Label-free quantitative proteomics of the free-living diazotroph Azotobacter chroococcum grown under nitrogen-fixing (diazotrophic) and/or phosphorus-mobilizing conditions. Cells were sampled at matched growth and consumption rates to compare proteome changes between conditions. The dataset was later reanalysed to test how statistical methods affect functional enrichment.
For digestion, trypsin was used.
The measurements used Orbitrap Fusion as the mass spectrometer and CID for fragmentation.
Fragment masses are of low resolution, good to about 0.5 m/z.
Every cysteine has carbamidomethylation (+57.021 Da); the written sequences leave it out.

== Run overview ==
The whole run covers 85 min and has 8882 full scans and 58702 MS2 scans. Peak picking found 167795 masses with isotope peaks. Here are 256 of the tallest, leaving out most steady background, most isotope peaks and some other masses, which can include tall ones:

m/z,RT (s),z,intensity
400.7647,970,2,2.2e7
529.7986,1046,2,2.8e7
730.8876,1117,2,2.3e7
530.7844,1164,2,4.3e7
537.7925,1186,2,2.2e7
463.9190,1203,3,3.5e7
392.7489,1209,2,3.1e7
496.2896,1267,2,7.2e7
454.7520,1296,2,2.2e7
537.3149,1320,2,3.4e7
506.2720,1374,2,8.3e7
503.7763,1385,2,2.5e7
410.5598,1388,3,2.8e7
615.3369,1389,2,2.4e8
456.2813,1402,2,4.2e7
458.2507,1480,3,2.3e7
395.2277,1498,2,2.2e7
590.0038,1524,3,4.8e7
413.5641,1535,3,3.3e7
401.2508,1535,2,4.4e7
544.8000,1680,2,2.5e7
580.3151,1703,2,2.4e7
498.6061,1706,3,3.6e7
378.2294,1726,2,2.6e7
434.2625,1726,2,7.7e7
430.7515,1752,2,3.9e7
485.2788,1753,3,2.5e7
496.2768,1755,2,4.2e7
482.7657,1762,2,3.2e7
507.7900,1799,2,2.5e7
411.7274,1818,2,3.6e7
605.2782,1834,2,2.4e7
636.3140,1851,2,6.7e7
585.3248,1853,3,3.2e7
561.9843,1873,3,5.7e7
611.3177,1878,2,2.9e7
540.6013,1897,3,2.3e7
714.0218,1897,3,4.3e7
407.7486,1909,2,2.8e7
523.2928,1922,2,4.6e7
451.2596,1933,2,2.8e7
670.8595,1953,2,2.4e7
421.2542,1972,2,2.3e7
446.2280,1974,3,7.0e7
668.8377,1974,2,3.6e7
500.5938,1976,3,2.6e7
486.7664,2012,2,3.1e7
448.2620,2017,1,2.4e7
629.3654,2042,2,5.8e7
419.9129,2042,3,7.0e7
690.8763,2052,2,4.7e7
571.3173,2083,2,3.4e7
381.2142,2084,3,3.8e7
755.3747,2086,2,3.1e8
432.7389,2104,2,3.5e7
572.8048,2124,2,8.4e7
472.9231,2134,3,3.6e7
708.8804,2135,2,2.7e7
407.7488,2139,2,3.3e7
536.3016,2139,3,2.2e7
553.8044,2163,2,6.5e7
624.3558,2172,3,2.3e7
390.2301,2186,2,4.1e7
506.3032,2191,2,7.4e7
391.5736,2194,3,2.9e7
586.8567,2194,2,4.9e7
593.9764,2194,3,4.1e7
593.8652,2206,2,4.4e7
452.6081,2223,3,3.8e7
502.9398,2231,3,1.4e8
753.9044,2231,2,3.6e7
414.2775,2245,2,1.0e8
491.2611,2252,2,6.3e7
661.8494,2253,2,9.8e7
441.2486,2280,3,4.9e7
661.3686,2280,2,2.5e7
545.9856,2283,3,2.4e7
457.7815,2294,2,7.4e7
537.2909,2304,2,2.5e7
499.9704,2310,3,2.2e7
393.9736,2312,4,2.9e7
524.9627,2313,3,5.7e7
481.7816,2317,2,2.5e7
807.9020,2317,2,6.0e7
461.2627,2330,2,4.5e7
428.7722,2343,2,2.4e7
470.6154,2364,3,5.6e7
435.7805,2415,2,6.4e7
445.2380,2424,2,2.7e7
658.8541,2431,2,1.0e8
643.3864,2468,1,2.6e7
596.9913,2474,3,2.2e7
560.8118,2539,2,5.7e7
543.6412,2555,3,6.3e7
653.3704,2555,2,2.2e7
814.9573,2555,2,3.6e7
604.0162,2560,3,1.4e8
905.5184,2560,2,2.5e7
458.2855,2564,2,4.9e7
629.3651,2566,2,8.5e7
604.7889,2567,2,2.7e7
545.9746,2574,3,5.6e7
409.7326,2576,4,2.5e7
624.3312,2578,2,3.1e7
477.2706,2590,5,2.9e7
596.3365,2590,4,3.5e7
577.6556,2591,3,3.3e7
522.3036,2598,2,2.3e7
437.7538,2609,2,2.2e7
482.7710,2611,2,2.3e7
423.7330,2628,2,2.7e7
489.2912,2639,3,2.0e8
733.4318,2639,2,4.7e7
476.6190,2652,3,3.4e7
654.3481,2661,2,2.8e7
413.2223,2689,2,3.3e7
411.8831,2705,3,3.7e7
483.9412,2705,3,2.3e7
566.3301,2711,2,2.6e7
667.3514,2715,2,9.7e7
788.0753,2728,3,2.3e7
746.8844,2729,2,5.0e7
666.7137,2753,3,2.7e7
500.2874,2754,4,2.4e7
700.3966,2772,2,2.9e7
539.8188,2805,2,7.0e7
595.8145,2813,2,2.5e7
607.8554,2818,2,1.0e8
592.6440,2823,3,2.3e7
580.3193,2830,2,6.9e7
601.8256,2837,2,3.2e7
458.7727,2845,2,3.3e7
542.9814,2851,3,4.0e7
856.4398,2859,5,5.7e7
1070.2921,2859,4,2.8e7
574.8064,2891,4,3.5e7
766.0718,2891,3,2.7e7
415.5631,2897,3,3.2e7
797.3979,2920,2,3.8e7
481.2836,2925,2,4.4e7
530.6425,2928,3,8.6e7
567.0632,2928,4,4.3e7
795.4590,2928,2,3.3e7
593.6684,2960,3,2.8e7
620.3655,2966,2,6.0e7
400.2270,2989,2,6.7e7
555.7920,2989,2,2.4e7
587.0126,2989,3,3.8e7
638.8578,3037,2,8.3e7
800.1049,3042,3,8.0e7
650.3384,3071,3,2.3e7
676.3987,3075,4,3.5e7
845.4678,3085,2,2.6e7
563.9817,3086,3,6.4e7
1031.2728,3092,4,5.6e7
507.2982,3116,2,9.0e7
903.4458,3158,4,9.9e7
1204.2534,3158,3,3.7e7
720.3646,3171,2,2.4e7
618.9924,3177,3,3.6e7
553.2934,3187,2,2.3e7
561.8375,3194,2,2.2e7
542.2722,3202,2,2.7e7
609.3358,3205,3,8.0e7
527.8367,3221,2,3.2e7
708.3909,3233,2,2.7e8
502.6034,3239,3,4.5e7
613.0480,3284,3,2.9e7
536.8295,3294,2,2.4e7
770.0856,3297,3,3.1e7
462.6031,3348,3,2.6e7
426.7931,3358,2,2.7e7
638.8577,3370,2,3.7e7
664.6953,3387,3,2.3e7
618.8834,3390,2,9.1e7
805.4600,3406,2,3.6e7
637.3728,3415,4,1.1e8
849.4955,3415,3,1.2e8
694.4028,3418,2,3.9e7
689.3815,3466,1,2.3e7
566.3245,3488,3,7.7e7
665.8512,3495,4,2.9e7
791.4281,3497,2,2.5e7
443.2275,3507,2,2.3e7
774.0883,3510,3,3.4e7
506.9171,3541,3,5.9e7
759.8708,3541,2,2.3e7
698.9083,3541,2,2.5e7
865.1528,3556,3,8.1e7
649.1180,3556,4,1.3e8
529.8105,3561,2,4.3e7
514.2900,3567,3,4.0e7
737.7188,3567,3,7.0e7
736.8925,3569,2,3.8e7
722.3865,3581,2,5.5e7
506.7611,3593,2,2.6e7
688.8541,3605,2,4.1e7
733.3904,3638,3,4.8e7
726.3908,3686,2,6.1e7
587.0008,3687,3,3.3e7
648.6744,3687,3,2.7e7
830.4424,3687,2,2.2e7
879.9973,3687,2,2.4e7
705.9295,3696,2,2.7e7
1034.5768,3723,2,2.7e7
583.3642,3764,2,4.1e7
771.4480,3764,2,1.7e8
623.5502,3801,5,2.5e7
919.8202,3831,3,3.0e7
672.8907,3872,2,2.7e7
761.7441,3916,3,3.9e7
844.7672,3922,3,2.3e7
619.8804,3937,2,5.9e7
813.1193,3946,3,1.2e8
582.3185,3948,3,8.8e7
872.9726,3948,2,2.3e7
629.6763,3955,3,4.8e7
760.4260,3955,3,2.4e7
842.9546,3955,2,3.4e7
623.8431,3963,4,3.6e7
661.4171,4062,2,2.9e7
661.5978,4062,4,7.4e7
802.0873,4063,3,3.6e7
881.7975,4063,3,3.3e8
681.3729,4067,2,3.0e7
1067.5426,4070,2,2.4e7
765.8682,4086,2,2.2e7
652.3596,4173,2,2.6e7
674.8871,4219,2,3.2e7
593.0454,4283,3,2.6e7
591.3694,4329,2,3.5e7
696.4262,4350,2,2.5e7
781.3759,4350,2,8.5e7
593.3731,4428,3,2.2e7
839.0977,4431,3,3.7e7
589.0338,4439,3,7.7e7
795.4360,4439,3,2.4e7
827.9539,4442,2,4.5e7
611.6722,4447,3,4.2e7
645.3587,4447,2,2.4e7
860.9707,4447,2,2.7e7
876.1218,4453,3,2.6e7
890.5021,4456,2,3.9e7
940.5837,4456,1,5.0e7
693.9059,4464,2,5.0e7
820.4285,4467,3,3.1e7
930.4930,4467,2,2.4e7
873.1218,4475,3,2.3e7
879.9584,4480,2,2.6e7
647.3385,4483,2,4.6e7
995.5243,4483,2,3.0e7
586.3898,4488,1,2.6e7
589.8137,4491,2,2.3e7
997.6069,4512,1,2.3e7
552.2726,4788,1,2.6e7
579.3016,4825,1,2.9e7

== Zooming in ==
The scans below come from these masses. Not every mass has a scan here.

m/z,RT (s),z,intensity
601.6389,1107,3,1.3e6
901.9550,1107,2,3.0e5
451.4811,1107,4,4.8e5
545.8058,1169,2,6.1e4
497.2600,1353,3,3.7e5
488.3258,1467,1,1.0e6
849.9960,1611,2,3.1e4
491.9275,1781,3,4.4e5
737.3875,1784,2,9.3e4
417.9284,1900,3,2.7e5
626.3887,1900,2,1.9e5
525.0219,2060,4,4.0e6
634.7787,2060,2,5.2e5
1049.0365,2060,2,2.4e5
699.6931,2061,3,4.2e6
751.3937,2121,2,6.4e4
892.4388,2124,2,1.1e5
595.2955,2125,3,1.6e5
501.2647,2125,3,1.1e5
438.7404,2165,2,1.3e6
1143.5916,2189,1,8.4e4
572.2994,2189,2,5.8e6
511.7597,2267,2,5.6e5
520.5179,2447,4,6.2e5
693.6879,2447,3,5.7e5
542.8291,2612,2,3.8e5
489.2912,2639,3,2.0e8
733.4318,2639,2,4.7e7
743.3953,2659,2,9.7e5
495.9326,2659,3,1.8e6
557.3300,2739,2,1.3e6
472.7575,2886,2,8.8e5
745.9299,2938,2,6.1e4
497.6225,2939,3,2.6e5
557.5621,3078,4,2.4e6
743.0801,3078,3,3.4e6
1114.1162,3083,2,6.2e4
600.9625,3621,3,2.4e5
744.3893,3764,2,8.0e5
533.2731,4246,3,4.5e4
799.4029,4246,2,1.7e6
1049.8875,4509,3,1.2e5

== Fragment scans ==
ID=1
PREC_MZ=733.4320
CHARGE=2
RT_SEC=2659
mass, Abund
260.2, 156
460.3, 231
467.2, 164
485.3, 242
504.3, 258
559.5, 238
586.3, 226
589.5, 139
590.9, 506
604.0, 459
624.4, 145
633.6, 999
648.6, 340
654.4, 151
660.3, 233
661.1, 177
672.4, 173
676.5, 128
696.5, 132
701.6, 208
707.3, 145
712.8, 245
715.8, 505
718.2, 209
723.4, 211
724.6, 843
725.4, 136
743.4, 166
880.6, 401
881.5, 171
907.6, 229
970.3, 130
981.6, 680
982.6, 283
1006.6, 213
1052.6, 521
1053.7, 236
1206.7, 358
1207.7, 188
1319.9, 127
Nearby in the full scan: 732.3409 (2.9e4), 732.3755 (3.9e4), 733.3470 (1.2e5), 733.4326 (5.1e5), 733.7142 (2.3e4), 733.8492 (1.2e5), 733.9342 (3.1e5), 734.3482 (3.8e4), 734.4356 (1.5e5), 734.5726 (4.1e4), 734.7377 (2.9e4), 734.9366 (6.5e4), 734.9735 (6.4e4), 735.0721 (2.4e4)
Putative peptide: GIDKATHAIVAELK (confident, 99%)
Ions assigned: 260.2 (y(2)), 460.3 (y(4)), 467.2 (b(5)-H2O), 485.3 (b(5)), 559.5 (y(5)), 586.3 (b(6)), 590.9 (y(11)^2), 604.0 (b(12)^2), 648.6 (y(12)^2), 654.4 (y(6)-H2O), 672.4 (y(6)), 723.4 (b(7)), 724.6 (precursor-H2O^2), 743.4 (y(7)), 880.6 (y(8)), 881.5 (y(8) iso1), 907.6 (b(9)), 981.6 (y(9)), 982.6 (y(9) iso1), 1006.6 (b(10)), 1052.6 (y(10)), 1053.7 (y(10) iso1), 1206.7 (b(12)), 1207.7 (b(12) iso1), 1319.9 (b(13))

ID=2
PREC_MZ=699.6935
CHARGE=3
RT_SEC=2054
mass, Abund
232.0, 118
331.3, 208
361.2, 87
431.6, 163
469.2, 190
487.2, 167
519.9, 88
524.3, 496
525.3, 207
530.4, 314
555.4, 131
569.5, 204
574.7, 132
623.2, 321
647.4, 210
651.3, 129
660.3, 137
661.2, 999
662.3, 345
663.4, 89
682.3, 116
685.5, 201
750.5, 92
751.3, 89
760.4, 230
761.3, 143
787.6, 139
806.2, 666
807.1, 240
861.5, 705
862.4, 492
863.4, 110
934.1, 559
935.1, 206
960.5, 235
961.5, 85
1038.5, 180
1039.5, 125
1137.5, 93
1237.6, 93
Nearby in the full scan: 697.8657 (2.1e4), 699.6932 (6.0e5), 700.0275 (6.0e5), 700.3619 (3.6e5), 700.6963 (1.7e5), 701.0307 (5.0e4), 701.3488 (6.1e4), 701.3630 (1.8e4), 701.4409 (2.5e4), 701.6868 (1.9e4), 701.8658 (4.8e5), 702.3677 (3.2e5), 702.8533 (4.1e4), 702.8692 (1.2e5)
Putative peptide: TEGAQPKPNDVVTVHYEGR (confident, 99%)
Ions assigned: 232.0 (y(2)), 331.3 (y(5)^2), 361.2 (y(3)), 469.2 (b(5)-H2O), 487.2 (b(5)), 519.9 (b(10)^2), 524.3 (y(4)), 525.3 (y(4) iso1), 530.4 (y(9)^2), 569.5 (b(11)^2), 623.2 (y(17)^3), 661.2 (y(5)), 662.3 (y(5) iso1), 760.4 (y(6)), 761.3 (y(6) iso1), 787.6 (b(15)^2), 806.2 (y(14)^2), 861.5 (y(7)), 862.4 (y(7) iso1), 934.1 (y(17)^2), 960.5 (y(8)), 961.5 (y(8) iso1), 1038.5 (b(10)), 1039.5 (b(10) iso1), 1137.5 (b(11))

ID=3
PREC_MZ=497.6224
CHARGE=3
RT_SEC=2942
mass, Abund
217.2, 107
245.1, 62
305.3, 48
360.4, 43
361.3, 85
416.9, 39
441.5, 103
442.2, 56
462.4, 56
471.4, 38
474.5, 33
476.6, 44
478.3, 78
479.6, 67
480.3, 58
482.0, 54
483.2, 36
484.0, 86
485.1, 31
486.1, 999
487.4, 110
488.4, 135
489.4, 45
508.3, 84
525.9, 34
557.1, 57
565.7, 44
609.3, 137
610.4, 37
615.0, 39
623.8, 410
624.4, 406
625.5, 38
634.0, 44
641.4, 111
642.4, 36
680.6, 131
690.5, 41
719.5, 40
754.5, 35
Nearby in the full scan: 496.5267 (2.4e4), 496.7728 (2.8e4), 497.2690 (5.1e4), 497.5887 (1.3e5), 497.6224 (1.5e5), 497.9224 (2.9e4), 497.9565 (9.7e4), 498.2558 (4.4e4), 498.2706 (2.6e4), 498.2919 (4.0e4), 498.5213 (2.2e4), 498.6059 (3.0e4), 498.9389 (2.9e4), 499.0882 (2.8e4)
Putative peptide: KAQIAELQTFVSR (confident, 99%)
Ions assigned: 361.3 (y(3)), 441.5 (b(4) or b(8)^2), 508.3 (y(4)), 525.9 (y(9)^2), 609.3 (y(5)), 610.4 (y(5) iso1), 641.4 (b(6)), 642.4 (b(6) iso1), 754.5 (b(7))

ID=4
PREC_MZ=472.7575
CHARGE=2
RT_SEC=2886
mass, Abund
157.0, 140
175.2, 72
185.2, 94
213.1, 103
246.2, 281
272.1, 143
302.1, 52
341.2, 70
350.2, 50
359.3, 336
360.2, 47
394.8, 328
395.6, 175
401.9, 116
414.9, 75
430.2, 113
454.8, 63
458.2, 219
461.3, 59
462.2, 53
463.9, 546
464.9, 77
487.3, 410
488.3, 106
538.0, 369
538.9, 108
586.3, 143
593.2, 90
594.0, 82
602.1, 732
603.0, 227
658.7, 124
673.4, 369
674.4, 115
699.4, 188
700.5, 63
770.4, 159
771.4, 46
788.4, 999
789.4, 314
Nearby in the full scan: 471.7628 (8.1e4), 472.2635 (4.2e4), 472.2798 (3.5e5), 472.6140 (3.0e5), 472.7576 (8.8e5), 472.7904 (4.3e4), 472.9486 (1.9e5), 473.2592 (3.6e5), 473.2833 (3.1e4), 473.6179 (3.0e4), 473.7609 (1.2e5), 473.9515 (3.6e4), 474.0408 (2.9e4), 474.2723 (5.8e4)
Putative peptide: GVDWQLAR (fairly confident, 95%)
Ions assigned: 157.0 (b(2)), 175.2 (y(1)), 246.2 (y(2)), 272.1 (b(3)), 341.2 (y(3)-H2O), 359.3 (y(3)), 360.2 (y(3) iso1), 394.8 (y(6)^2), 458.2 (b(4)), 463.9 (precursor-H2O^2), 487.3 (y(4)), 488.3 (y(4) iso1), 586.3 (b(5)), 673.4 (y(5)), 674.4 (y(5) iso1), 699.4 (b(6)), 700.5 (b(6) iso1), 770.4 (b(7)), 788.4 (y(6)), 789.4 (y(6) iso1)

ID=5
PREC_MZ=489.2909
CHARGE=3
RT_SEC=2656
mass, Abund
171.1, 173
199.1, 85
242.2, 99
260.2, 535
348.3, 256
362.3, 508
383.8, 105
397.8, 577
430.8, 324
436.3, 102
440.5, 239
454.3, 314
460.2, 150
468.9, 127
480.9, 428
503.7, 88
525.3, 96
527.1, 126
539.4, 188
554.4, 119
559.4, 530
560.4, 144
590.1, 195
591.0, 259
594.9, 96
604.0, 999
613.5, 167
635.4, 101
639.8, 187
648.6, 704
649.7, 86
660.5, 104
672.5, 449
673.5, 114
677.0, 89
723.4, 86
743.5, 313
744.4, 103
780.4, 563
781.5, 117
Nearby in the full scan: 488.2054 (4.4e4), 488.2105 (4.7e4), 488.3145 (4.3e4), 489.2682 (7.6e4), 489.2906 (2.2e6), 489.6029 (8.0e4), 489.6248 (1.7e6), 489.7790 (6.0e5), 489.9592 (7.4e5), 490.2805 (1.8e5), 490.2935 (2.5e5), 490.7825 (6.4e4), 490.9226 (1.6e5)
Same neutral mass as scan 1, at another charge and at about the same time. The peaks in common include scan 1's b(12)^2, y(2), y(4), y(5), y(6), y(7), y(11)^2 and y(12)^2.
Putative peptide: GIDKATHAIVAELK (confident, 99%)
Ions assigned: 171.1 (b(2)), 242.2 (y(2)-H2O or b(7)^3), 260.2 (y(2)), 362.3 (b(7)^2), 397.8 (b(8)^2), 454.3 (b(9)^2), 460.2 (y(4)), 503.7 (b(10)^2), 527.1 (y(10)^2), 539.4 (b(11)^2), 559.4 (y(5)), 560.4 (y(5) iso1), 591.0 (y(11)^2), 594.9 (b(12)-H2O^2), 604.0 (b(12)^2), 648.6 (y(12)^2), 660.5 (b(13)^2), 672.5 (y(6)), 673.5 (y(6) iso1), 723.4 (b(7)), 743.5 (y(7)), 744.4 (y(7) iso1)

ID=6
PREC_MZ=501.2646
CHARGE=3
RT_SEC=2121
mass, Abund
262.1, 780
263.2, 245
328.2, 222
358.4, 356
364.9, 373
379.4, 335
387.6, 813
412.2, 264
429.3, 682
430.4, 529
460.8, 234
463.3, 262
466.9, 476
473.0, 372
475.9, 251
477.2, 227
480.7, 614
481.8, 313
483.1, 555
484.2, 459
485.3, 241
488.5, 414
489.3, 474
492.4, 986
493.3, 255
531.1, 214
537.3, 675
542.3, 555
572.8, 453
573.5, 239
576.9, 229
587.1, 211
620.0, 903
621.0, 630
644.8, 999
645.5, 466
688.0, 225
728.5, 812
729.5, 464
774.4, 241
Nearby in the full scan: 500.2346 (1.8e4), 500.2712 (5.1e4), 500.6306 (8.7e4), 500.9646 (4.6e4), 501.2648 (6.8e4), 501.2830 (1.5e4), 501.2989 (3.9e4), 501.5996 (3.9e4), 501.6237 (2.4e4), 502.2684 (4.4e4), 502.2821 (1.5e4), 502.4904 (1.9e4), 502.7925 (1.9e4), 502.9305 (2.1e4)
Putative peptide: RAQAM(+15.99)EAWLANPK (fairly confident, 90%)
Ions assigned: 328.2 (a(3)), 358.4 (y(3)), 364.9 (y(6)^2), 412.2 (y(4)-NH3), 429.3 (y(4)), 480.7 (b(8)^2), 537.3 (b(9)^2), 542.3 (y(5)), 572.8 (b(10)^2), 728.5 (y(6)), 729.5 (y(6) iso1), 774.4 (b(7))

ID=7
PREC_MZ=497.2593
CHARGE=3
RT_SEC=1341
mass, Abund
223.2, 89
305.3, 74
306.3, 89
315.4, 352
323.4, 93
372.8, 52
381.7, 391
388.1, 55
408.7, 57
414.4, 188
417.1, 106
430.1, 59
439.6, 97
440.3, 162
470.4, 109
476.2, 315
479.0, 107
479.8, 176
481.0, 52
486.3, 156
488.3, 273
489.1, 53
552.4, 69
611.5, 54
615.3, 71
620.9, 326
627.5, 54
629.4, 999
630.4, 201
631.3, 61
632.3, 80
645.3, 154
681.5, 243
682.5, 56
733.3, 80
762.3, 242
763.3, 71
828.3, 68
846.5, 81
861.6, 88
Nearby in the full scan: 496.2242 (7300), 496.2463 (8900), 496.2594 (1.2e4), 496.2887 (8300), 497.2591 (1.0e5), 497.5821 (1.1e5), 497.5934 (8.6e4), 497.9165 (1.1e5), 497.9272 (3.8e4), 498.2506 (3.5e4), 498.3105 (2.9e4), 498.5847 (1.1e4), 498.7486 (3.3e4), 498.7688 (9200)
Putative peptide: KGDLSNM(+15.99)VPDGKGR (confident, 99%)
Ions assigned: 315.4 (y(6)^2), 372.8 (b(7)-H2O^2), 381.7 (b(7)^2), 414.4 (b(4)), 417.1 (y(4)), 439.6 (b(13)^3), 479.8 (b(9)^2), 486.3 (y(9)-H2O^2), 615.3 (b(6)), 620.9 (b(12)-H2O^2), 629.4 (y(6)), 630.4 (y(6) iso1), 681.5 (y(13)^2), 762.3 (b(7)), 763.3 (b(7) iso1), 861.6 (b(8))

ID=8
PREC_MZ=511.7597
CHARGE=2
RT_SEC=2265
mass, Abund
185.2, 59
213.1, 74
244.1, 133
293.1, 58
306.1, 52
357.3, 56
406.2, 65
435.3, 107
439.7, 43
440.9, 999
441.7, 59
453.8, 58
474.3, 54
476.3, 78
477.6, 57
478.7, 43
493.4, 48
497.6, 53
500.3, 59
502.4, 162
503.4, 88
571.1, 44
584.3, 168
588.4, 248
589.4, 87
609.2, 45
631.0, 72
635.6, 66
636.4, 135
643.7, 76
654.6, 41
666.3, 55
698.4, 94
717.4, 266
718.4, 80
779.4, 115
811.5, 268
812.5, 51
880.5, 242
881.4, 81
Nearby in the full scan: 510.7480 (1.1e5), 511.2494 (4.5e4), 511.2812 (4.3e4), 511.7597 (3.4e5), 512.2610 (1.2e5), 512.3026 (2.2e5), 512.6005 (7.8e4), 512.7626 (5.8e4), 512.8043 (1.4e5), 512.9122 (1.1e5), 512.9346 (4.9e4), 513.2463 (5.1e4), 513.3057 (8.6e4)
Putative peptide: AAYEACLPK (confident, 99%)
Ions assigned: 244.1 (y(2)), 306.1 (b(3)), 357.3 (y(3)), 435.3 (b(4)), 440.9 (y(7)^2), 476.3 (y(8)^2), 500.3 (y(4)-NH3), 588.4 (y(5)), 589.4 (y(5) iso1), 666.3 (b(6)), 717.4 (y(6)), 718.4 (y(6) iso1), 779.4 (b(7)), 880.5 (y(7)), 881.4 (y(7) iso1)

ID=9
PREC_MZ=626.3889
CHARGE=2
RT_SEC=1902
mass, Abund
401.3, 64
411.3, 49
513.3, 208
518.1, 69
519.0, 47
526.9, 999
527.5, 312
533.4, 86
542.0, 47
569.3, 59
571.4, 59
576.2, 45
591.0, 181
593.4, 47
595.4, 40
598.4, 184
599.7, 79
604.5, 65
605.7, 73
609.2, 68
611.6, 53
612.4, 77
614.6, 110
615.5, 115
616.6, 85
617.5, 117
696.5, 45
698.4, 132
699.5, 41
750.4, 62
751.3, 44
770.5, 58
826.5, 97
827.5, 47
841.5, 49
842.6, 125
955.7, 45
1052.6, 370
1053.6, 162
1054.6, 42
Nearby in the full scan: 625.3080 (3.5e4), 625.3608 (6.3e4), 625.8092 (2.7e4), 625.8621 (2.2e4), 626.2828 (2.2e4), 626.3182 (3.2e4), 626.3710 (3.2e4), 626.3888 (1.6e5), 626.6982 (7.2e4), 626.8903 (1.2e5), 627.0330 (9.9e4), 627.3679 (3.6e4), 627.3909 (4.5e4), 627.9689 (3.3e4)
Putative peptide: AKPNAQAAVLIR (confident, 99%)
Ions assigned: 401.3 (y(3)), 411.3 (b(4)), 526.9 (y(10)^2), 571.4 (y(5)), 591.0 (y(11)^2), 593.4 (b(6)-NH3), 617.5 (precursor-H2O^2), 770.5 (y(7)), 841.5 (y(8)), 955.7 (y(9)), 1052.6 (y(10)), 1053.6 (y(10) iso1)

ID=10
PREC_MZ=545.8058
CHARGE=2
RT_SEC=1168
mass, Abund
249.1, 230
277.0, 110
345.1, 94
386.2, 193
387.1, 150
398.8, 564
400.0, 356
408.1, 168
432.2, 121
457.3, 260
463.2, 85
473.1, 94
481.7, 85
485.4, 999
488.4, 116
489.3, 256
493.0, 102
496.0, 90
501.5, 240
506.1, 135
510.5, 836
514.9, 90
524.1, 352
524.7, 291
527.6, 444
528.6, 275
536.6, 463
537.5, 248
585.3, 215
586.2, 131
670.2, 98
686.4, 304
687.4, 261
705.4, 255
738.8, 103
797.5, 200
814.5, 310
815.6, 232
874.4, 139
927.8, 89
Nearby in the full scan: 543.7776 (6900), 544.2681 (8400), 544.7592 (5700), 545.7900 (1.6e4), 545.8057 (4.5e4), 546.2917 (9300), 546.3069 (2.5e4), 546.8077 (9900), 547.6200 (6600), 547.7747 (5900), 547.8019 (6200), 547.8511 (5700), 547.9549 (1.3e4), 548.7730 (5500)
Putative peptide: FEQTKAPAAK (confident, 99%)
Ions assigned: 249.1 (a(2)), 386.2 (y(4)), 457.3 (y(5)), 489.3 (b(4)-NH3), 506.1 (b(4)), 536.6 (precursor-H2O^2), 585.3 (y(6)), 686.4 (y(7)), 705.4 (b(6)), 814.5 (y(8))

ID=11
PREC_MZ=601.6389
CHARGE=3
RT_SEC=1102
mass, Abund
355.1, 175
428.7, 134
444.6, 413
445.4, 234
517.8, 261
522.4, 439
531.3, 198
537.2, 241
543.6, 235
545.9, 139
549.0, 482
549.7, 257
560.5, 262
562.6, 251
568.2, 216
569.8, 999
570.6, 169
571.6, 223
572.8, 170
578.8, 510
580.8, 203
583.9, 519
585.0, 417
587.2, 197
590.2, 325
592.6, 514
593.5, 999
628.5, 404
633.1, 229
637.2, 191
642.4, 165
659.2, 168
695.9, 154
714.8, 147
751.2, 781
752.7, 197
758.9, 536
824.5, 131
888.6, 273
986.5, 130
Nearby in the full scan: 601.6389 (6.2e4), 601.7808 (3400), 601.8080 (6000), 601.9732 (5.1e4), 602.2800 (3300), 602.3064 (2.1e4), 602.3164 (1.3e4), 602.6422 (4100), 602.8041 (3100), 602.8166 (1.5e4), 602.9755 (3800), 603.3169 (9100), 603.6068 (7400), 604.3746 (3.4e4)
Putative peptide: ASKEDQQKHNDFVTR (confident, 99%)
Ions assigned: 444.6 (y(7)^2), 517.8 (b(9)-H2O^2), 522.4 (y(4)), 531.3 (b(5)), 549.0 (y(13)^3), 583.9 (b(10)^2), 637.2 (y(10)^2 or y(5)), 642.4 (b(6)-NH3), 714.8 (b(12)^2), 751.2 (y(6)), 758.9 (y(12)^2), 888.6 (y(7))

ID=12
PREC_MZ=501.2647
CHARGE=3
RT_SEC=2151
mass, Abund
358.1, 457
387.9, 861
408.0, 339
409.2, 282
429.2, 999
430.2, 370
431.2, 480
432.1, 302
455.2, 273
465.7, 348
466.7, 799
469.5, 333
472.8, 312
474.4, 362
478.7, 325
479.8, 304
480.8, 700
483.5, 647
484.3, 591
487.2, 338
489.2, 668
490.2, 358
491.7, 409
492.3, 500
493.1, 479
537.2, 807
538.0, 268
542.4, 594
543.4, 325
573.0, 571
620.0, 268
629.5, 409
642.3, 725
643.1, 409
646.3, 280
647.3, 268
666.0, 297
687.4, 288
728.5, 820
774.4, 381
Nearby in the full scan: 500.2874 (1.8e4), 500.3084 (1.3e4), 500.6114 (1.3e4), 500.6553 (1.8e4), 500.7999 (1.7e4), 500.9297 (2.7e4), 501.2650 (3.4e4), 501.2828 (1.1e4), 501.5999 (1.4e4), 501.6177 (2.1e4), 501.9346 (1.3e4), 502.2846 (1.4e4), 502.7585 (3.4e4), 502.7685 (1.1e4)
Same precursor as scan 6. Shared peaks include that scan's b(7), b(8)^2, b(9)^2, b(10)^2, y(3), y(4), y(5) and y(6).
Putative peptide: RAQAM(+15.99)EAWLANPK (confident, 99%)
Ions assigned: 358.1 (y(3)), 387.9 (b(7)^2), 429.2 (y(4)), 430.2 (y(4) iso1), 480.8 (b(8)^2), 537.2 (b(9)^2), 542.4 (y(5)), 573.0 (b(10)^2), 728.5 (y(6)), 774.4 (b(7))

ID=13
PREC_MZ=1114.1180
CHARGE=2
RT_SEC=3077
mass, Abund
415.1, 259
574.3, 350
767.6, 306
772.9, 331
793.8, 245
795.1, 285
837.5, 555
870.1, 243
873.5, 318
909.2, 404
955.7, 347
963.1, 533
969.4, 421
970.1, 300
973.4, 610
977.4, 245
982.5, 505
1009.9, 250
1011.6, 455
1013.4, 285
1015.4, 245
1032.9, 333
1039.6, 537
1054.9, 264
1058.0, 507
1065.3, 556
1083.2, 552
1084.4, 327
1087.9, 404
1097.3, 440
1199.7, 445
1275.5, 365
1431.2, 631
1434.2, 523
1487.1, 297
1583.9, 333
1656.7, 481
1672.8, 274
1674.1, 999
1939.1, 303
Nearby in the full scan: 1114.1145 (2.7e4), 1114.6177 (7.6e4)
Putative peptide: AELGLAPSTLFKKPEAPADSGK (tentative, 60%)
Ions assigned: 574.3 (y(6)), 1672.8 (y(16))

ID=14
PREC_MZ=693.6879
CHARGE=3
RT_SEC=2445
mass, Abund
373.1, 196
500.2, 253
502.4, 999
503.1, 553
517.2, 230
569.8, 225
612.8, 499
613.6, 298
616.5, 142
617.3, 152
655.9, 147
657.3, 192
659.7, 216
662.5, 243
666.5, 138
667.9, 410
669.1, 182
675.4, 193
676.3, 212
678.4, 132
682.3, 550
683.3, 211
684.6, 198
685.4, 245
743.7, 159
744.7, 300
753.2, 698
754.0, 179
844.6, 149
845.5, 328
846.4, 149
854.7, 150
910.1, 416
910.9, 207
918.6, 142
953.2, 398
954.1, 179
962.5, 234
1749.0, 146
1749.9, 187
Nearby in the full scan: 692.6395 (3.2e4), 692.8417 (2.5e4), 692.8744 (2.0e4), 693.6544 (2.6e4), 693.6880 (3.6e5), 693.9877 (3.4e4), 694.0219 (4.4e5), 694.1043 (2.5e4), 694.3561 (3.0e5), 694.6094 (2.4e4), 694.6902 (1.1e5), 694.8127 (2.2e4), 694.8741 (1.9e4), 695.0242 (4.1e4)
Putative peptide: NEESDGYRAVQITVGERR (fairly confident, 90%)
Ions assigned: 373.1 (b(3)), 500.2 (y(4)-NH3), 502.4 (y(13)^3), 503.1 (b(9)-H2O^2 or b(9)-NH3^2), 517.2 (y(4)), 569.8 (y(15)^3), 612.8 (y(16)^3), 616.5 (y(5) or b(11)-H2O^2), 655.9 (y(17)^3), 682.3 (b(12)^2), 753.2 (y(13)^2), 918.6 (y(16)^2), 953.2 (b(17)^2), 1749.0 (b(16)), 1749.9 (b(16) iso1)

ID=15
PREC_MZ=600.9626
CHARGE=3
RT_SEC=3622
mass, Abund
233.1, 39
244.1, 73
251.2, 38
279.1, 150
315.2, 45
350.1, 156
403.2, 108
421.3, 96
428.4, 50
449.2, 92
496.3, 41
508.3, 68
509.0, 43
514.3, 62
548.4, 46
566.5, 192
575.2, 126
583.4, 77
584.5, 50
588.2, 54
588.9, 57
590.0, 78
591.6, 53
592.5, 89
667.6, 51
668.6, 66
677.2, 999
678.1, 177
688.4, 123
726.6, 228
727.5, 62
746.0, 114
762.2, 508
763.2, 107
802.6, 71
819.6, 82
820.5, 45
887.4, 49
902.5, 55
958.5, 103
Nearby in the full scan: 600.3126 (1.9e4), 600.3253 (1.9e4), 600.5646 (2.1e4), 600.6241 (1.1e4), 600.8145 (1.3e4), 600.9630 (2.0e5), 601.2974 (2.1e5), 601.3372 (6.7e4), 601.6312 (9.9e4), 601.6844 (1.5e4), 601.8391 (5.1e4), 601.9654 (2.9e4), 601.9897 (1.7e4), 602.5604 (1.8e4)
Putative peptide: YDAVCPLDNAWALHR (fairly confident, 90%)
Ions assigned: 251.2 (a(2)), 279.1 (b(2)), 350.1 (b(3)), 421.3 (a(4)), 449.2 (b(4)), 496.3 (y(4)), 548.4 (y(9)^2), 677.2 (y(11)^2), 726.6 (y(12)^2), 762.2 (y(13)^2), 819.6 (y(14)^2)

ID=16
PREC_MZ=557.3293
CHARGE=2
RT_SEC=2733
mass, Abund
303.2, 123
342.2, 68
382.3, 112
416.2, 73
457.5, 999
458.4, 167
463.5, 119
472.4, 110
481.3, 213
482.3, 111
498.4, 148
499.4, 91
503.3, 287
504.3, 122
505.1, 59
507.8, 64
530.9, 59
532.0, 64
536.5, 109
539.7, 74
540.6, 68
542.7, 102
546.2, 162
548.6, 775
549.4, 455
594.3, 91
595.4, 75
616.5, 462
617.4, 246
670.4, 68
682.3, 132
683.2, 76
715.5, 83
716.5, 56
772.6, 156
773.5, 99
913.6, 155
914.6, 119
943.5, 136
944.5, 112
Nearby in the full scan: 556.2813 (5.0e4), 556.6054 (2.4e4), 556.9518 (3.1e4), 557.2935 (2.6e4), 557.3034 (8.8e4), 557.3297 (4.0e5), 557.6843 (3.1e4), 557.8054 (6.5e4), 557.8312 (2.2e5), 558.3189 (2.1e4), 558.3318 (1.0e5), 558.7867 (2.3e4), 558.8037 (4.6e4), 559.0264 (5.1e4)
Putative peptide: VAGNGVLSLGAR (confident, 99%)
Ions assigned: 303.2 (y(3)), 342.2 (b(4)), 382.3 (b(5)-NH3), 416.2 (y(4)), 463.5 (y(10)-H2O^2), 472.4 (y(10)^2), 481.3 (b(6)-NH3), 498.4 (b(6)), 503.3 (y(5)), 504.3 (y(5) iso1), 507.8 (y(11)^2), 548.6 (precursor-H2O^2), 594.3 (b(7)-NH3), 616.5 (y(6)), 617.4 (y(6) iso1), 670.4 (a(8)), 715.5 (y(7)), 772.6 (y(8)), 773.5 (y(8) iso1), 943.5 (y(10))

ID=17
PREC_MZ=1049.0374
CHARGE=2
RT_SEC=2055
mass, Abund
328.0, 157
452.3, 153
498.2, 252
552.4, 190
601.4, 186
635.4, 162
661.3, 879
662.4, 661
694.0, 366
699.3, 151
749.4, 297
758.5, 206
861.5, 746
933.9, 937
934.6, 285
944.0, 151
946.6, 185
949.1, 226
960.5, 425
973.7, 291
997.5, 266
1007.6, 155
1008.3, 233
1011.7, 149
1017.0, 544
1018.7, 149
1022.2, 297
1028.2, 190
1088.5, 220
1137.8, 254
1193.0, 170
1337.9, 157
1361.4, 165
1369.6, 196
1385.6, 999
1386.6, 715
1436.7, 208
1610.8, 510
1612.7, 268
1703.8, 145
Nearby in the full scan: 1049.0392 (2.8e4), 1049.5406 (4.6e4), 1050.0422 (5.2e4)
Same neutral mass as scan 2, at another charge and at about the same time. The peaks in common include scan 2's y(5), y(7) and y(8).
Putative peptide: TEGAQPKPNDVVTVHYEGR (fairly confident, 90%)
Ions assigned: 661.3 (y(5)), 861.5 (y(7)), 933.9 (y(17)^2 or b(17)^2), 960.5 (y(8)), 1385.6 (y(12)), 1386.6 (y(12) iso1), 1436.7 (b(14)), 1610.8 (y(14))

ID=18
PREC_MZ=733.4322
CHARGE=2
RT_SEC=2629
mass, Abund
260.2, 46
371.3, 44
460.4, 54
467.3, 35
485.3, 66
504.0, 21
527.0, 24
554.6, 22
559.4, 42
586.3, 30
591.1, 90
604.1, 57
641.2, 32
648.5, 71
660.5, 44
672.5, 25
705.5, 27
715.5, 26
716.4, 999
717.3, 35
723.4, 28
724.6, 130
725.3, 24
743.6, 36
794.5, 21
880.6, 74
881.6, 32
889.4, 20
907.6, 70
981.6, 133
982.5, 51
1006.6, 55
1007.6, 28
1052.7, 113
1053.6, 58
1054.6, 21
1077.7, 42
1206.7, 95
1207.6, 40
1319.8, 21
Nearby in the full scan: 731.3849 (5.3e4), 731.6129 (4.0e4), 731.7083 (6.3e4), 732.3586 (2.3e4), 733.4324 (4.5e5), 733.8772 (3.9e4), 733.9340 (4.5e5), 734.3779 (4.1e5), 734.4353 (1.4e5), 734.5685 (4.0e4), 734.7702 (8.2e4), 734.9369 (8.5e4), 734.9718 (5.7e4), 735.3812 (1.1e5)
Same precursor as scan 1. The peaks in common include that scan's y(5), y(6), y(7), y(8), y(9), y(10), y(11)^2 and y(12)^2.
Putative peptide: GIDKATHAIVAELK (confident, 99%)
Ions assigned: 260.2 (y(2)), 371.3 (y(3)-H2O), 460.4 (y(4)), 467.3 (b(5)-H2O), 485.3 (b(5)), 527.0 (y(10)^2), 559.4 (y(5)), 586.3 (b(6)), 591.1 (y(11)^2), 648.5 (y(12)^2), 672.5 (y(6)), 723.4 (b(7)), 724.6 (precursor-H2O^2), 743.6 (y(7)), 794.5 (b(8)), 880.6 (y(8)), 881.6 (y(8) iso1), 907.6 (b(9)), 981.6 (y(9)), 982.5 (y(9) iso1), 1006.6 (b(10)), 1007.6 (b(10) iso1), 1052.7 (y(10)), 1053.6 (y(10) iso1), 1077.7 (b(11)), 1206.7 (b(12)), 1207.6 (b(12) iso1), 1319.8 (b(13))

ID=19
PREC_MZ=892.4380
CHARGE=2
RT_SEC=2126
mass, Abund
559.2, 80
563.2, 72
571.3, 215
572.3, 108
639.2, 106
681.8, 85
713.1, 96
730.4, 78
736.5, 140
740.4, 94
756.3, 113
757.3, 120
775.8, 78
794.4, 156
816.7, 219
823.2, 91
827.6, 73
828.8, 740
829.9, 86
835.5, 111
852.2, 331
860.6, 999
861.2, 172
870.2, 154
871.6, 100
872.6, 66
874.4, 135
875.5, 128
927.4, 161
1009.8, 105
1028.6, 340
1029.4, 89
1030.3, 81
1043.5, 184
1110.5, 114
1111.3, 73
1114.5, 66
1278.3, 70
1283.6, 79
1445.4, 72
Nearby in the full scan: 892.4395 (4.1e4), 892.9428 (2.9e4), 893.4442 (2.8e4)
Putative peptide: SKM(+15.99)M(+15.99)VFTGNANPDLAR (fairly confident, 90%)
Ions assigned: 571.3 (y(5)), 572.3 (y(5) iso1), 756.3 (b(6) or y(7)), 775.8 (y(14)-H2O^2), 870.2 (y(8)), 927.4 (y(9)), 1028.6 (y(10))

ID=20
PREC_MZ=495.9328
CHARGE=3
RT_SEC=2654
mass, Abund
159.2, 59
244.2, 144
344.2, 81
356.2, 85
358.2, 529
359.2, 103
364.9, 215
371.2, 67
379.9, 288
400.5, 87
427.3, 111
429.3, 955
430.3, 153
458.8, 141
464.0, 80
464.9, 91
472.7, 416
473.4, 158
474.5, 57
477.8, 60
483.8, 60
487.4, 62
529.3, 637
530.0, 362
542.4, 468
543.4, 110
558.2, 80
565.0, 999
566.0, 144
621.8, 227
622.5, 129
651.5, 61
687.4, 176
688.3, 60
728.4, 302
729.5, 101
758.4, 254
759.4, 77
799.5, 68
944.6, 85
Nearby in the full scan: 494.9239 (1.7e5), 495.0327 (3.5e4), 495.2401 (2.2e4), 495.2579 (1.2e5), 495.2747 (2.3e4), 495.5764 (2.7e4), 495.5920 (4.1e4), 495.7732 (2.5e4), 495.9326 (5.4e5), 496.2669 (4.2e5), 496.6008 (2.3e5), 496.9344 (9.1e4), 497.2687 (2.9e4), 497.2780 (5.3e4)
Against scan 6, the neutral mass is about 16.00 Da lighter. The peaks in common include scan 6's y(3), y(4), y(5), y(6) and y(6)^2. Shifted by that mass, divided by the ion's charge: that scan's b(7) to 758.4, b(8)^2 to 472.7, b(9)^2 to 529.3, b(10)^2 to 565.0.
Putative peptide: RAQAMEAWLANPK (confident, 99%)
Ions assigned: 159.2 (imm W), 244.2 (y(2)), 344.2 (b(6)^2), 356.2 (b(3)), 358.2 (y(3)), 359.2 (y(3) iso1), 364.9 (y(6)^2), 379.9 (b(7)^2), 400.5 (y(7)^2), 427.3 (b(4)), 429.3 (y(4)), 430.3 (y(4) iso1), 464.0 (b(8)-H2O^2), 464.9 (y(8)^2), 472.7 (b(8)^2), 529.3 (b(9)^2), 542.4 (y(5)), 543.4 (y(5) iso1), 558.2 (b(5)), 565.0 (b(10)^2), 621.8 (b(11)^2), 687.4 (b(6)), 688.3 (b(6) iso1), 728.4 (y(6)), 729.5 (y(6) iso1), 758.4 (b(7)), 759.4 (b(7) iso1), 799.5 (y(7)), 944.6 (b(8))

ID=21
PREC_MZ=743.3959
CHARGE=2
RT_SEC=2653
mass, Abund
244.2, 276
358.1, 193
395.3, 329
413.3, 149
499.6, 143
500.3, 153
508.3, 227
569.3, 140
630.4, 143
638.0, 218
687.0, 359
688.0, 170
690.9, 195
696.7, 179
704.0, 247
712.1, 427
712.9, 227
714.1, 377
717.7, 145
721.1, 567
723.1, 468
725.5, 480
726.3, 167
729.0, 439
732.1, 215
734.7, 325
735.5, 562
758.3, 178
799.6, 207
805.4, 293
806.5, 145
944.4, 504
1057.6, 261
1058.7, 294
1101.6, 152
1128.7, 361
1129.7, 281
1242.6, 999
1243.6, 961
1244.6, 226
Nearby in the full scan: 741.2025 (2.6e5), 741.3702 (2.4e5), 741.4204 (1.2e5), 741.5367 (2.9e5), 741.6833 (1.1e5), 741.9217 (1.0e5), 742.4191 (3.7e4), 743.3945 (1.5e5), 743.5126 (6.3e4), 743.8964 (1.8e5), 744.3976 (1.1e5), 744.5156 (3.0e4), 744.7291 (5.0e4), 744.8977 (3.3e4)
Same neutral mass as scan 20, in a different charge state and at about the same time. Recurring here: that scan's b(7), b(8), y(2), y(3) and y(7).
Putative peptide: RAQAMEAWLANPK (confident, 99%)
Ions assigned: 244.2 (y(2)), 358.1 (y(3)), 734.7 (precursor-H2O^2), 758.3 (b(7)), 799.6 (y(7)), 944.4 (b(8)), 1057.6 (b(9)), 1128.7 (b(10)), 1129.7 (b(10) iso1), 1242.6 (b(11)), 1243.6 (b(11) iso1)

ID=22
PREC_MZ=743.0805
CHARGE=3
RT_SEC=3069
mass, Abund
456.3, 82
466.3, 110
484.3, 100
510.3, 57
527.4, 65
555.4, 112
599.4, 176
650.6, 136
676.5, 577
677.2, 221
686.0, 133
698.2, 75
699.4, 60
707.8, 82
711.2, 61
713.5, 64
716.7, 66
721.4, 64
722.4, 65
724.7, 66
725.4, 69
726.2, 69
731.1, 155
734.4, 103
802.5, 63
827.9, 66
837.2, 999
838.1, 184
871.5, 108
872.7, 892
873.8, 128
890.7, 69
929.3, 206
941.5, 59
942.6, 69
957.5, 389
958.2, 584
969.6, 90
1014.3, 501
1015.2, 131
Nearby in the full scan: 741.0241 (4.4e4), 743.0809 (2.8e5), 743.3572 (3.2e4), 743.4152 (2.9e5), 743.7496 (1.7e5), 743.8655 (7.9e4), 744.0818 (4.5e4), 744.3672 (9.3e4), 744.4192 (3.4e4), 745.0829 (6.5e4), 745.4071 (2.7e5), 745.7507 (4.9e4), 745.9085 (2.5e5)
Putative peptide: AELGLAPSTLFKKPEAPADSGK (fairly confident, 90%)
Ions assigned: 456.3 (a(5)), 466.3 (b(5)-H2O), 484.3 (b(5)), 527.4 (a(6)), 555.4 (b(6)), 676.5 (y(20)^3), 721.4 (b(8)-H2O), 837.2 (y(16)^2), 871.5 (y(9)), 872.7 (y(17)^2), 929.3 (y(18)^2), 957.5 (y(19)^2), 1014.3 (y(20)^2)

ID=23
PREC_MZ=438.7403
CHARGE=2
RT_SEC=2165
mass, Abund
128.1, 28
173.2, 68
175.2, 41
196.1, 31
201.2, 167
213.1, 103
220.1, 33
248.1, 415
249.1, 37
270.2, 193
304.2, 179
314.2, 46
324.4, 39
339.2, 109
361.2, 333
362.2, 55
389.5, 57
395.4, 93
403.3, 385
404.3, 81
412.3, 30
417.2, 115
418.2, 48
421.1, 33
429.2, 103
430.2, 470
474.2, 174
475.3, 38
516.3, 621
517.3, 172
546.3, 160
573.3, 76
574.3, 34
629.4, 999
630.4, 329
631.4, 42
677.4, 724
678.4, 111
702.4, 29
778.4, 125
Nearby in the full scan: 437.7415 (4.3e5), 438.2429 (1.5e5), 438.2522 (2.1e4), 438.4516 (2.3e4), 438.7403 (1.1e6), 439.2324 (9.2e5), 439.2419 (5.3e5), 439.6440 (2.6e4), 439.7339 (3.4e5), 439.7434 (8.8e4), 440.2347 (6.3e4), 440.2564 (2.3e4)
Putative peptide: SCLLVER (confident, 99%)
Ions assigned: 175.2 (y(1)), 220.1 (a(2)), 248.1 (b(2)), 304.2 (y(2)), 361.2 (b(3)), 362.2 (b(3) iso1), 395.4 (y(6)^2), 403.3 (y(3)), 404.3 (y(3) iso1), 430.2 (precursor-H2O^2), 474.2 (b(4)), 475.3 (b(4) iso1), 516.3 (y(4)), 517.3 (y(4) iso1), 573.3 (b(5)), 574.3 (b(5) iso1), 629.4 (y(5)), 630.4 (y(5) iso1), 702.4 (b(6))

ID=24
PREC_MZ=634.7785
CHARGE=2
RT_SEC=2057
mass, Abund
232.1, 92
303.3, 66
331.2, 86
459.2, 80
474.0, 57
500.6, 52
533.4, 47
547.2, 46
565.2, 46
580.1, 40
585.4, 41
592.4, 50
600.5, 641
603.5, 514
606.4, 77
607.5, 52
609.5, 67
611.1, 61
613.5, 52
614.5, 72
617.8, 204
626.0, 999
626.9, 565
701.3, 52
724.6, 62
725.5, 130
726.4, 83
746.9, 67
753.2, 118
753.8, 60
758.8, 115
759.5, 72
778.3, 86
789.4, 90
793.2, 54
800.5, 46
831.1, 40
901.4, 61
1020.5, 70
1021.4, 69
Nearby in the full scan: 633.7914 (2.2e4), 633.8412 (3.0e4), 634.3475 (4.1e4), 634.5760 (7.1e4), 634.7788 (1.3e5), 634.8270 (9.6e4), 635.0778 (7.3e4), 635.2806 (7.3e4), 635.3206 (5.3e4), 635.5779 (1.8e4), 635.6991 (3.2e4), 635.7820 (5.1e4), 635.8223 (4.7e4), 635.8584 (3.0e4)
Putative peptide: QCDSGDFQVGR (confident, 99%)
Ions assigned: 232.1 (y(2)), 331.2 (y(3)), 459.2 (y(4)), 474.0 (b(4)-NH3), 606.4 (y(5)), 626.0 (precursor-H2O^2), 778.3 (y(7)), 793.2 (b(7)-NH3), 1020.5 (b(9)-NH3)

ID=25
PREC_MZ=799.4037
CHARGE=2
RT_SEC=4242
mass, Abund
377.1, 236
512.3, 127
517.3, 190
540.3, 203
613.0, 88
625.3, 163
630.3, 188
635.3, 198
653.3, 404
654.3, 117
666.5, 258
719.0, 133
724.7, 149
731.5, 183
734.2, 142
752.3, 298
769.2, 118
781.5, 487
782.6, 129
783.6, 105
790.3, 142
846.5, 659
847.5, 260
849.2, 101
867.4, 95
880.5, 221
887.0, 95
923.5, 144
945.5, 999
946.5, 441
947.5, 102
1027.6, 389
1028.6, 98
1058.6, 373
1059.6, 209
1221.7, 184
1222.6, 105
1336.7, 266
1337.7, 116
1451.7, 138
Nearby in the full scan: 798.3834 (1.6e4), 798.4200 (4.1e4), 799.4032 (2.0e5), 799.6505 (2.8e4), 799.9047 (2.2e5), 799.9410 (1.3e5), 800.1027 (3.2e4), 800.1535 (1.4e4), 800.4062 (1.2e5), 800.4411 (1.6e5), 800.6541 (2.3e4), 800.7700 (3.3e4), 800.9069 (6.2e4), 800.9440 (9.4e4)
Putative peptide: TCDYIVDTIQELK (confident, 99%)
Ions assigned: 377.1 (b(3)), 512.3 (a(4)), 517.3 (y(4)), 540.3 (b(4)), 625.3 (a(5)), 630.3 (y(5)), 635.3 (b(5)-H2O), 653.3 (b(5)), 654.3 (b(5) iso1), 731.5 (y(6)), 752.3 (b(6)), 790.3 (precursor-H2O^2), 846.5 (y(7)), 847.5 (y(7) iso1), 867.4 (b(7)), 945.5 (y(8)), 946.5 (y(8) iso1), 1058.6 (y(9)), 1059.6 (y(9) iso1), 1221.7 (y(10)), 1222.6 (y(10) iso1), 1336.7 (y(11)), 1337.7 (y(11) iso1), 1451.7 (b(12))

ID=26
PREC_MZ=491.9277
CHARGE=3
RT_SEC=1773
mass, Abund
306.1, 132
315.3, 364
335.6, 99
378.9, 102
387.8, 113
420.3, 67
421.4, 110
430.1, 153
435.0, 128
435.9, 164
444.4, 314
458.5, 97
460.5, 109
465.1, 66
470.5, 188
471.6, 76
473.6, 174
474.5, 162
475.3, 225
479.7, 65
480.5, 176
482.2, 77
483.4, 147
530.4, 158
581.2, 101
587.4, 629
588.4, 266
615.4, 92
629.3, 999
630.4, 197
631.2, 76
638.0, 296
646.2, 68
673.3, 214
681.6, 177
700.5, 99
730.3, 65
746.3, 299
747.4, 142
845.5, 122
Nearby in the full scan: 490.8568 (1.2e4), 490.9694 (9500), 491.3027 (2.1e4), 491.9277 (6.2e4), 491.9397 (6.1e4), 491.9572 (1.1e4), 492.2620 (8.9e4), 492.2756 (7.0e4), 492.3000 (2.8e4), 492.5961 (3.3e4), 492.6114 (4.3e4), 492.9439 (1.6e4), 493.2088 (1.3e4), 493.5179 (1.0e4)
Against scan 7, this peptide measures about 15.99 Da lighter. Recurring here: that scan's b(6), y(6) and y(6)^2. Moved by the same mass, divided by the ion's charge: scan 7's b(7) to 746.3, b(8) to 845.5, y(13)^2 to 673.3.
Putative peptide: KGDLSNMVPDGKGR (confident, 99%)
Ions assigned: 315.3 (y(6)^2), 430.1 (y(8)^2), 587.4 (y(11)^2), 615.4 (b(6)), 629.3 (y(6)), 630.4 (y(6) iso1), 673.3 (y(13)^2), 746.3 (b(7)), 747.4 (b(7) iso1), 845.5 (b(8))

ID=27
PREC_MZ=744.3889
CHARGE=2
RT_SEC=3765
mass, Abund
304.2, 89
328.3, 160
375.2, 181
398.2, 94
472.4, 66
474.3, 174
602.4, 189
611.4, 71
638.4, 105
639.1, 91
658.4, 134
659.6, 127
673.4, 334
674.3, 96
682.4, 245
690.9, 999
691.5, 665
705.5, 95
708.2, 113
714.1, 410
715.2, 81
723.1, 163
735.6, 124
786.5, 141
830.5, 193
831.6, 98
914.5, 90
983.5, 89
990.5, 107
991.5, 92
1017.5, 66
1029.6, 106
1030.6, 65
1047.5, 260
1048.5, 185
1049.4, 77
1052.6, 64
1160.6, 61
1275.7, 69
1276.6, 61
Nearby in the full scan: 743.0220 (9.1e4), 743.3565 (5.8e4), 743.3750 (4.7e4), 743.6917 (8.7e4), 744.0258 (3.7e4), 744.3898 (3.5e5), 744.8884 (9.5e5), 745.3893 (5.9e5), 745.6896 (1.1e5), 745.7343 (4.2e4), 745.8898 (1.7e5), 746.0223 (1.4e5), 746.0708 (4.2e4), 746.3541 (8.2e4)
Putative peptide: VLDLGCGDGELLAR (confident, 99%)
Ions assigned: 328.3 (b(3)), 472.4 (y(4)), 638.4 (y(12)^2), 658.4 (b(6) or y(6)), 735.6 (precursor-H2O^2), 830.5 (y(8)), 831.6 (y(8) iso1), 990.5 (y(9)), 1029.6 (y(10)-H2O), 1047.5 (y(10)), 1048.5 (y(10) iso1), 1160.6 (y(11)), 1275.7 (y(12)), 1276.6 (y(12) iso1)

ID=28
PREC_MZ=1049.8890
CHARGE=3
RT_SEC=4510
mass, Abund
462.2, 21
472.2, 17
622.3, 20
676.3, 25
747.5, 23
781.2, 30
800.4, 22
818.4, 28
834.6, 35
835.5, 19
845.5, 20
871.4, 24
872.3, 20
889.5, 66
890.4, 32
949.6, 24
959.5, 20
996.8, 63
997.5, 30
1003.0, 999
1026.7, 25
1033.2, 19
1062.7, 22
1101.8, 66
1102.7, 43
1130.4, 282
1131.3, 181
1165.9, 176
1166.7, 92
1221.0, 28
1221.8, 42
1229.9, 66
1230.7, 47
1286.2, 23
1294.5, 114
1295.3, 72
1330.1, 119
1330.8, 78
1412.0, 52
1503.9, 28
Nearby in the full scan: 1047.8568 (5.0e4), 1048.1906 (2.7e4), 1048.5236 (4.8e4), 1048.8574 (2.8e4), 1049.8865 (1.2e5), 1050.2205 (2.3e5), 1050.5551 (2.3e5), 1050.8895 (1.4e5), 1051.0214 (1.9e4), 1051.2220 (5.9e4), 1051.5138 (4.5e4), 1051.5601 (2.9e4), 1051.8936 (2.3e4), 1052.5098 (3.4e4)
Putative peptide: AAPSYAEQAGGNDLLETGIKVIDLVCPFAK (fairly confident, 90%)
Ions assigned: 622.3 (y(5)), 781.2 (y(14)^2), 800.4 (b(8)-H2O), 818.4 (b(8)), 834.6 (y(7)), 835.5 (y(7) iso1), 871.4 (b(9)-H2O), 889.5 (b(9)), 890.4 (b(9) iso1), 1062.7 (y(9)), 1101.8 (y(20)^2), 1130.4 (y(21)^2), 1165.9 (y(22)^2), 1229.9 (y(23)^2), 1294.5 (y(24)^2), 1330.1 (y(25)^2)

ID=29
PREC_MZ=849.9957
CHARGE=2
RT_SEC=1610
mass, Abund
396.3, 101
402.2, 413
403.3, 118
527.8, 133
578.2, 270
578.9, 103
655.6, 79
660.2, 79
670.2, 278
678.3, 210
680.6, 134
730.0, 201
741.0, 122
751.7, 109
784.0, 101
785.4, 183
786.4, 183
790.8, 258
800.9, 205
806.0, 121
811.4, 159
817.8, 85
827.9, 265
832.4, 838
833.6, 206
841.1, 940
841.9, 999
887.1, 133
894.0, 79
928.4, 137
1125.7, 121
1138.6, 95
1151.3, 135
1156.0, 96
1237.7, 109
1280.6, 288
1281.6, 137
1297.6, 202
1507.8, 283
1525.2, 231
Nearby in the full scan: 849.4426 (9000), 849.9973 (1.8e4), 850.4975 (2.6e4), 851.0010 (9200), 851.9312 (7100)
Putative peptide: unassigned

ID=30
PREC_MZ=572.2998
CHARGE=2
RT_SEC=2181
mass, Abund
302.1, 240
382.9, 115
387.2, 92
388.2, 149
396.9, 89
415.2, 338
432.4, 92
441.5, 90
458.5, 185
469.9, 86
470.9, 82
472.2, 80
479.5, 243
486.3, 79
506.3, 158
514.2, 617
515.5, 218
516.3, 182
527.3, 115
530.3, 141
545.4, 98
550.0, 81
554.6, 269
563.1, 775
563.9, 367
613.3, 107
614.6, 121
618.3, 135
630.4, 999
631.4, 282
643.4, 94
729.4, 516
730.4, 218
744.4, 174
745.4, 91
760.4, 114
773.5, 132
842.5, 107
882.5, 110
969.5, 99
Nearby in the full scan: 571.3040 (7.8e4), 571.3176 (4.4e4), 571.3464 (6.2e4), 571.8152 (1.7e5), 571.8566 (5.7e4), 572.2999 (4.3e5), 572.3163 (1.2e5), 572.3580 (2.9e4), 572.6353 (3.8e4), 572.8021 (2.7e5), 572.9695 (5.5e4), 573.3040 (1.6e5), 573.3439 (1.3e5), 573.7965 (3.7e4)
Putative peptide: DADLVNQNVR (confident, 99%)
Ions assigned: 302.1 (b(3)), 387.2 (a(4)), 388.2 (y(3)), 415.2 (b(4)), 479.5 (y(8)^2), 486.3 (a(5)), 514.2 (b(5)), 516.3 (y(4)), 563.1 (precursor-H2O^2), 613.3 (y(5)-NH3), 630.4 (y(5)), 631.4 (y(5) iso1), 729.4 (y(6)), 730.4 (y(6) iso1), 842.5 (y(7)), 969.5 (b(9))

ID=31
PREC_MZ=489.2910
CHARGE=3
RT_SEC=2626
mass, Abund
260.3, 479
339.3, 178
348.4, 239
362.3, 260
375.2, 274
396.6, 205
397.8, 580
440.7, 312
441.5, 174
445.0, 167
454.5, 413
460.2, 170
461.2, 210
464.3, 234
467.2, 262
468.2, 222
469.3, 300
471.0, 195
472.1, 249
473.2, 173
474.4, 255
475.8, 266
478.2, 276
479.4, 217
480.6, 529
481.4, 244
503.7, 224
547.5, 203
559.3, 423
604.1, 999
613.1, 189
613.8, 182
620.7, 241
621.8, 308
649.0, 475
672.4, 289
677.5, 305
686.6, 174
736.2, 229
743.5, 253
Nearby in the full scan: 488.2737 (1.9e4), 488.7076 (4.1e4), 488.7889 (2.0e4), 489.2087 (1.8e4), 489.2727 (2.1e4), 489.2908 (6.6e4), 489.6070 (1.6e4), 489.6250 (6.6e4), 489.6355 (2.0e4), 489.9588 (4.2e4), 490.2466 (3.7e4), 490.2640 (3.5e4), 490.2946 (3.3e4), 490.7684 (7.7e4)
Same precursor as scan 5. Recurring here: that scan's b(9)^2, b(10)^2, b(12)^2, y(2), y(4), y(5), y(6) and y(7).
Putative peptide: GIDKATHAIVAELK (fairly confident, 90%)
Ions assigned: 260.3 (y(2)), 362.3 (b(7)^2), 397.8 (b(8)^2), 440.7 (y(8)^2 or b(13)^3), 454.5 (b(9)^2), 460.2 (y(4)), 467.2 (b(5)-H2O), 503.7 (b(10)^2), 559.3 (y(5)), 604.1 (b(12)^2), 672.4 (y(6)), 743.5 (y(7))

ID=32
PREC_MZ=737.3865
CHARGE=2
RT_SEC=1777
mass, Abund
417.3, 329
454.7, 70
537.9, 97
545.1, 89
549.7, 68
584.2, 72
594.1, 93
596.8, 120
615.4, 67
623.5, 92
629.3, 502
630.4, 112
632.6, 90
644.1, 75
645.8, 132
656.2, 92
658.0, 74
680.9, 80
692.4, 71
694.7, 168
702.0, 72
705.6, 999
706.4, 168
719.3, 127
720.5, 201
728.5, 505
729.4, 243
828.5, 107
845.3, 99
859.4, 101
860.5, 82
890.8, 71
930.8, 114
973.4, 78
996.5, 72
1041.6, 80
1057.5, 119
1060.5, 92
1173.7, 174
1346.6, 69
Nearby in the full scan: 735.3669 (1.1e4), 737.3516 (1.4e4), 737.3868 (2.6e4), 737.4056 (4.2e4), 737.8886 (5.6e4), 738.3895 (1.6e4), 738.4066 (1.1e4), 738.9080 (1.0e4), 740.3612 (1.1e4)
Same neutral mass as scan 26, at another charge and at about the same time. Shared peaks include that scan's b(6), b(8) and y(6).
Putative peptide: KGDLSNMVPDGKGR (confident, 99%)
Ions assigned: 417.3 (y(4)), 615.4 (b(6)), 629.3 (y(6)), 630.4 (y(6) iso1), 828.5 (b(8)-NH3), 845.3 (b(8)), 859.4 (y(8)), 973.4 (y(9)), 1057.5 (b(10)), 1060.5 (y(10)), 1173.7 (y(11))

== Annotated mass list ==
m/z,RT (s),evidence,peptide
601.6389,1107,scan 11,ASKEDQQKHNDFVTR
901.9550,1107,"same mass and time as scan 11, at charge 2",ASKEDQQKHNDFVTR
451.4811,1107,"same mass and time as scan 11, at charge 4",ASKEDQQKHNDFVTR
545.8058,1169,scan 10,FEQTKAPAAK
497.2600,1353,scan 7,KGDLSNM(+15.99)VPDGKGR
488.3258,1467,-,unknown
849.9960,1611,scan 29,unknown
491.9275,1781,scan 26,KGDLSNMVPDGKGR
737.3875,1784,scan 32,KGDLSNMVPDGKGR
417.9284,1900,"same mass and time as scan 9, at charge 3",AKPNAQAAVLIR
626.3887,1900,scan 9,AKPNAQAAVLIR
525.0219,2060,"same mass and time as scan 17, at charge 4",TEGAQPKPNDVVTVHYEGR
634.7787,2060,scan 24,QCDSGDFQVGR
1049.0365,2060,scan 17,TEGAQPKPNDVVTVHYEGR
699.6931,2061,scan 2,TEGAQPKPNDVVTVHYEGR
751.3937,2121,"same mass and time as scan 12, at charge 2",RAQAM(+15.99)EAWLANPK
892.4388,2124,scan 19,SKM(+15.99)M(+15.99)VFTGNANPDLAR
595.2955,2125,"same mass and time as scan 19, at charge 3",SKM(+15.99)M(+15.99)VFTGNANPDLAR
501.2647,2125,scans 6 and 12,RAQAM(+15.99)EAWLANPK
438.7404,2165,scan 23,SCLLVER
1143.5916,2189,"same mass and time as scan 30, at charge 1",DADLVNQNVR
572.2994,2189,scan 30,DADLVNQNVR
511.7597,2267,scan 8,AAYEACLPK
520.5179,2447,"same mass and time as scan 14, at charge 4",NEESDGYRAVQITVGERR
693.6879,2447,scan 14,NEESDGYRAVQITVGERR
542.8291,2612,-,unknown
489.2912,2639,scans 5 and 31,GIDKATHAIVAELK
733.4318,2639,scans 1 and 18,GIDKATHAIVAELK
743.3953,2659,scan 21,RAQAMEAWLANPK
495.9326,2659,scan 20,RAQAMEAWLANPK
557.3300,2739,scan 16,VAGNGVLSLGAR
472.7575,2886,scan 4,GVDWQLAR
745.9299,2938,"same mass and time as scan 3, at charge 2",KAQIAELQTFVSR
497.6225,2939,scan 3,KAQIAELQTFVSR
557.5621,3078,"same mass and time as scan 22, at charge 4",AELGLAPSTLFKKPEAPADSGK
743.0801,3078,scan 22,AELGLAPSTLFKKPEAPADSGK
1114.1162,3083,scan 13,AELGLAPSTLFKKPEAPADSGK (uncertain)
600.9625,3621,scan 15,YDAVCPLDNAWALHR
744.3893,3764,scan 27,VLDLGCGDGELLAR
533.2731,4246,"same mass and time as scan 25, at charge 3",TCDYIVDTIQELK
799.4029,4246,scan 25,TCDYIVDTIQELK
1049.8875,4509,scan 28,AAPSYAEQAGGNDLLETGIKVIDLVCPFAK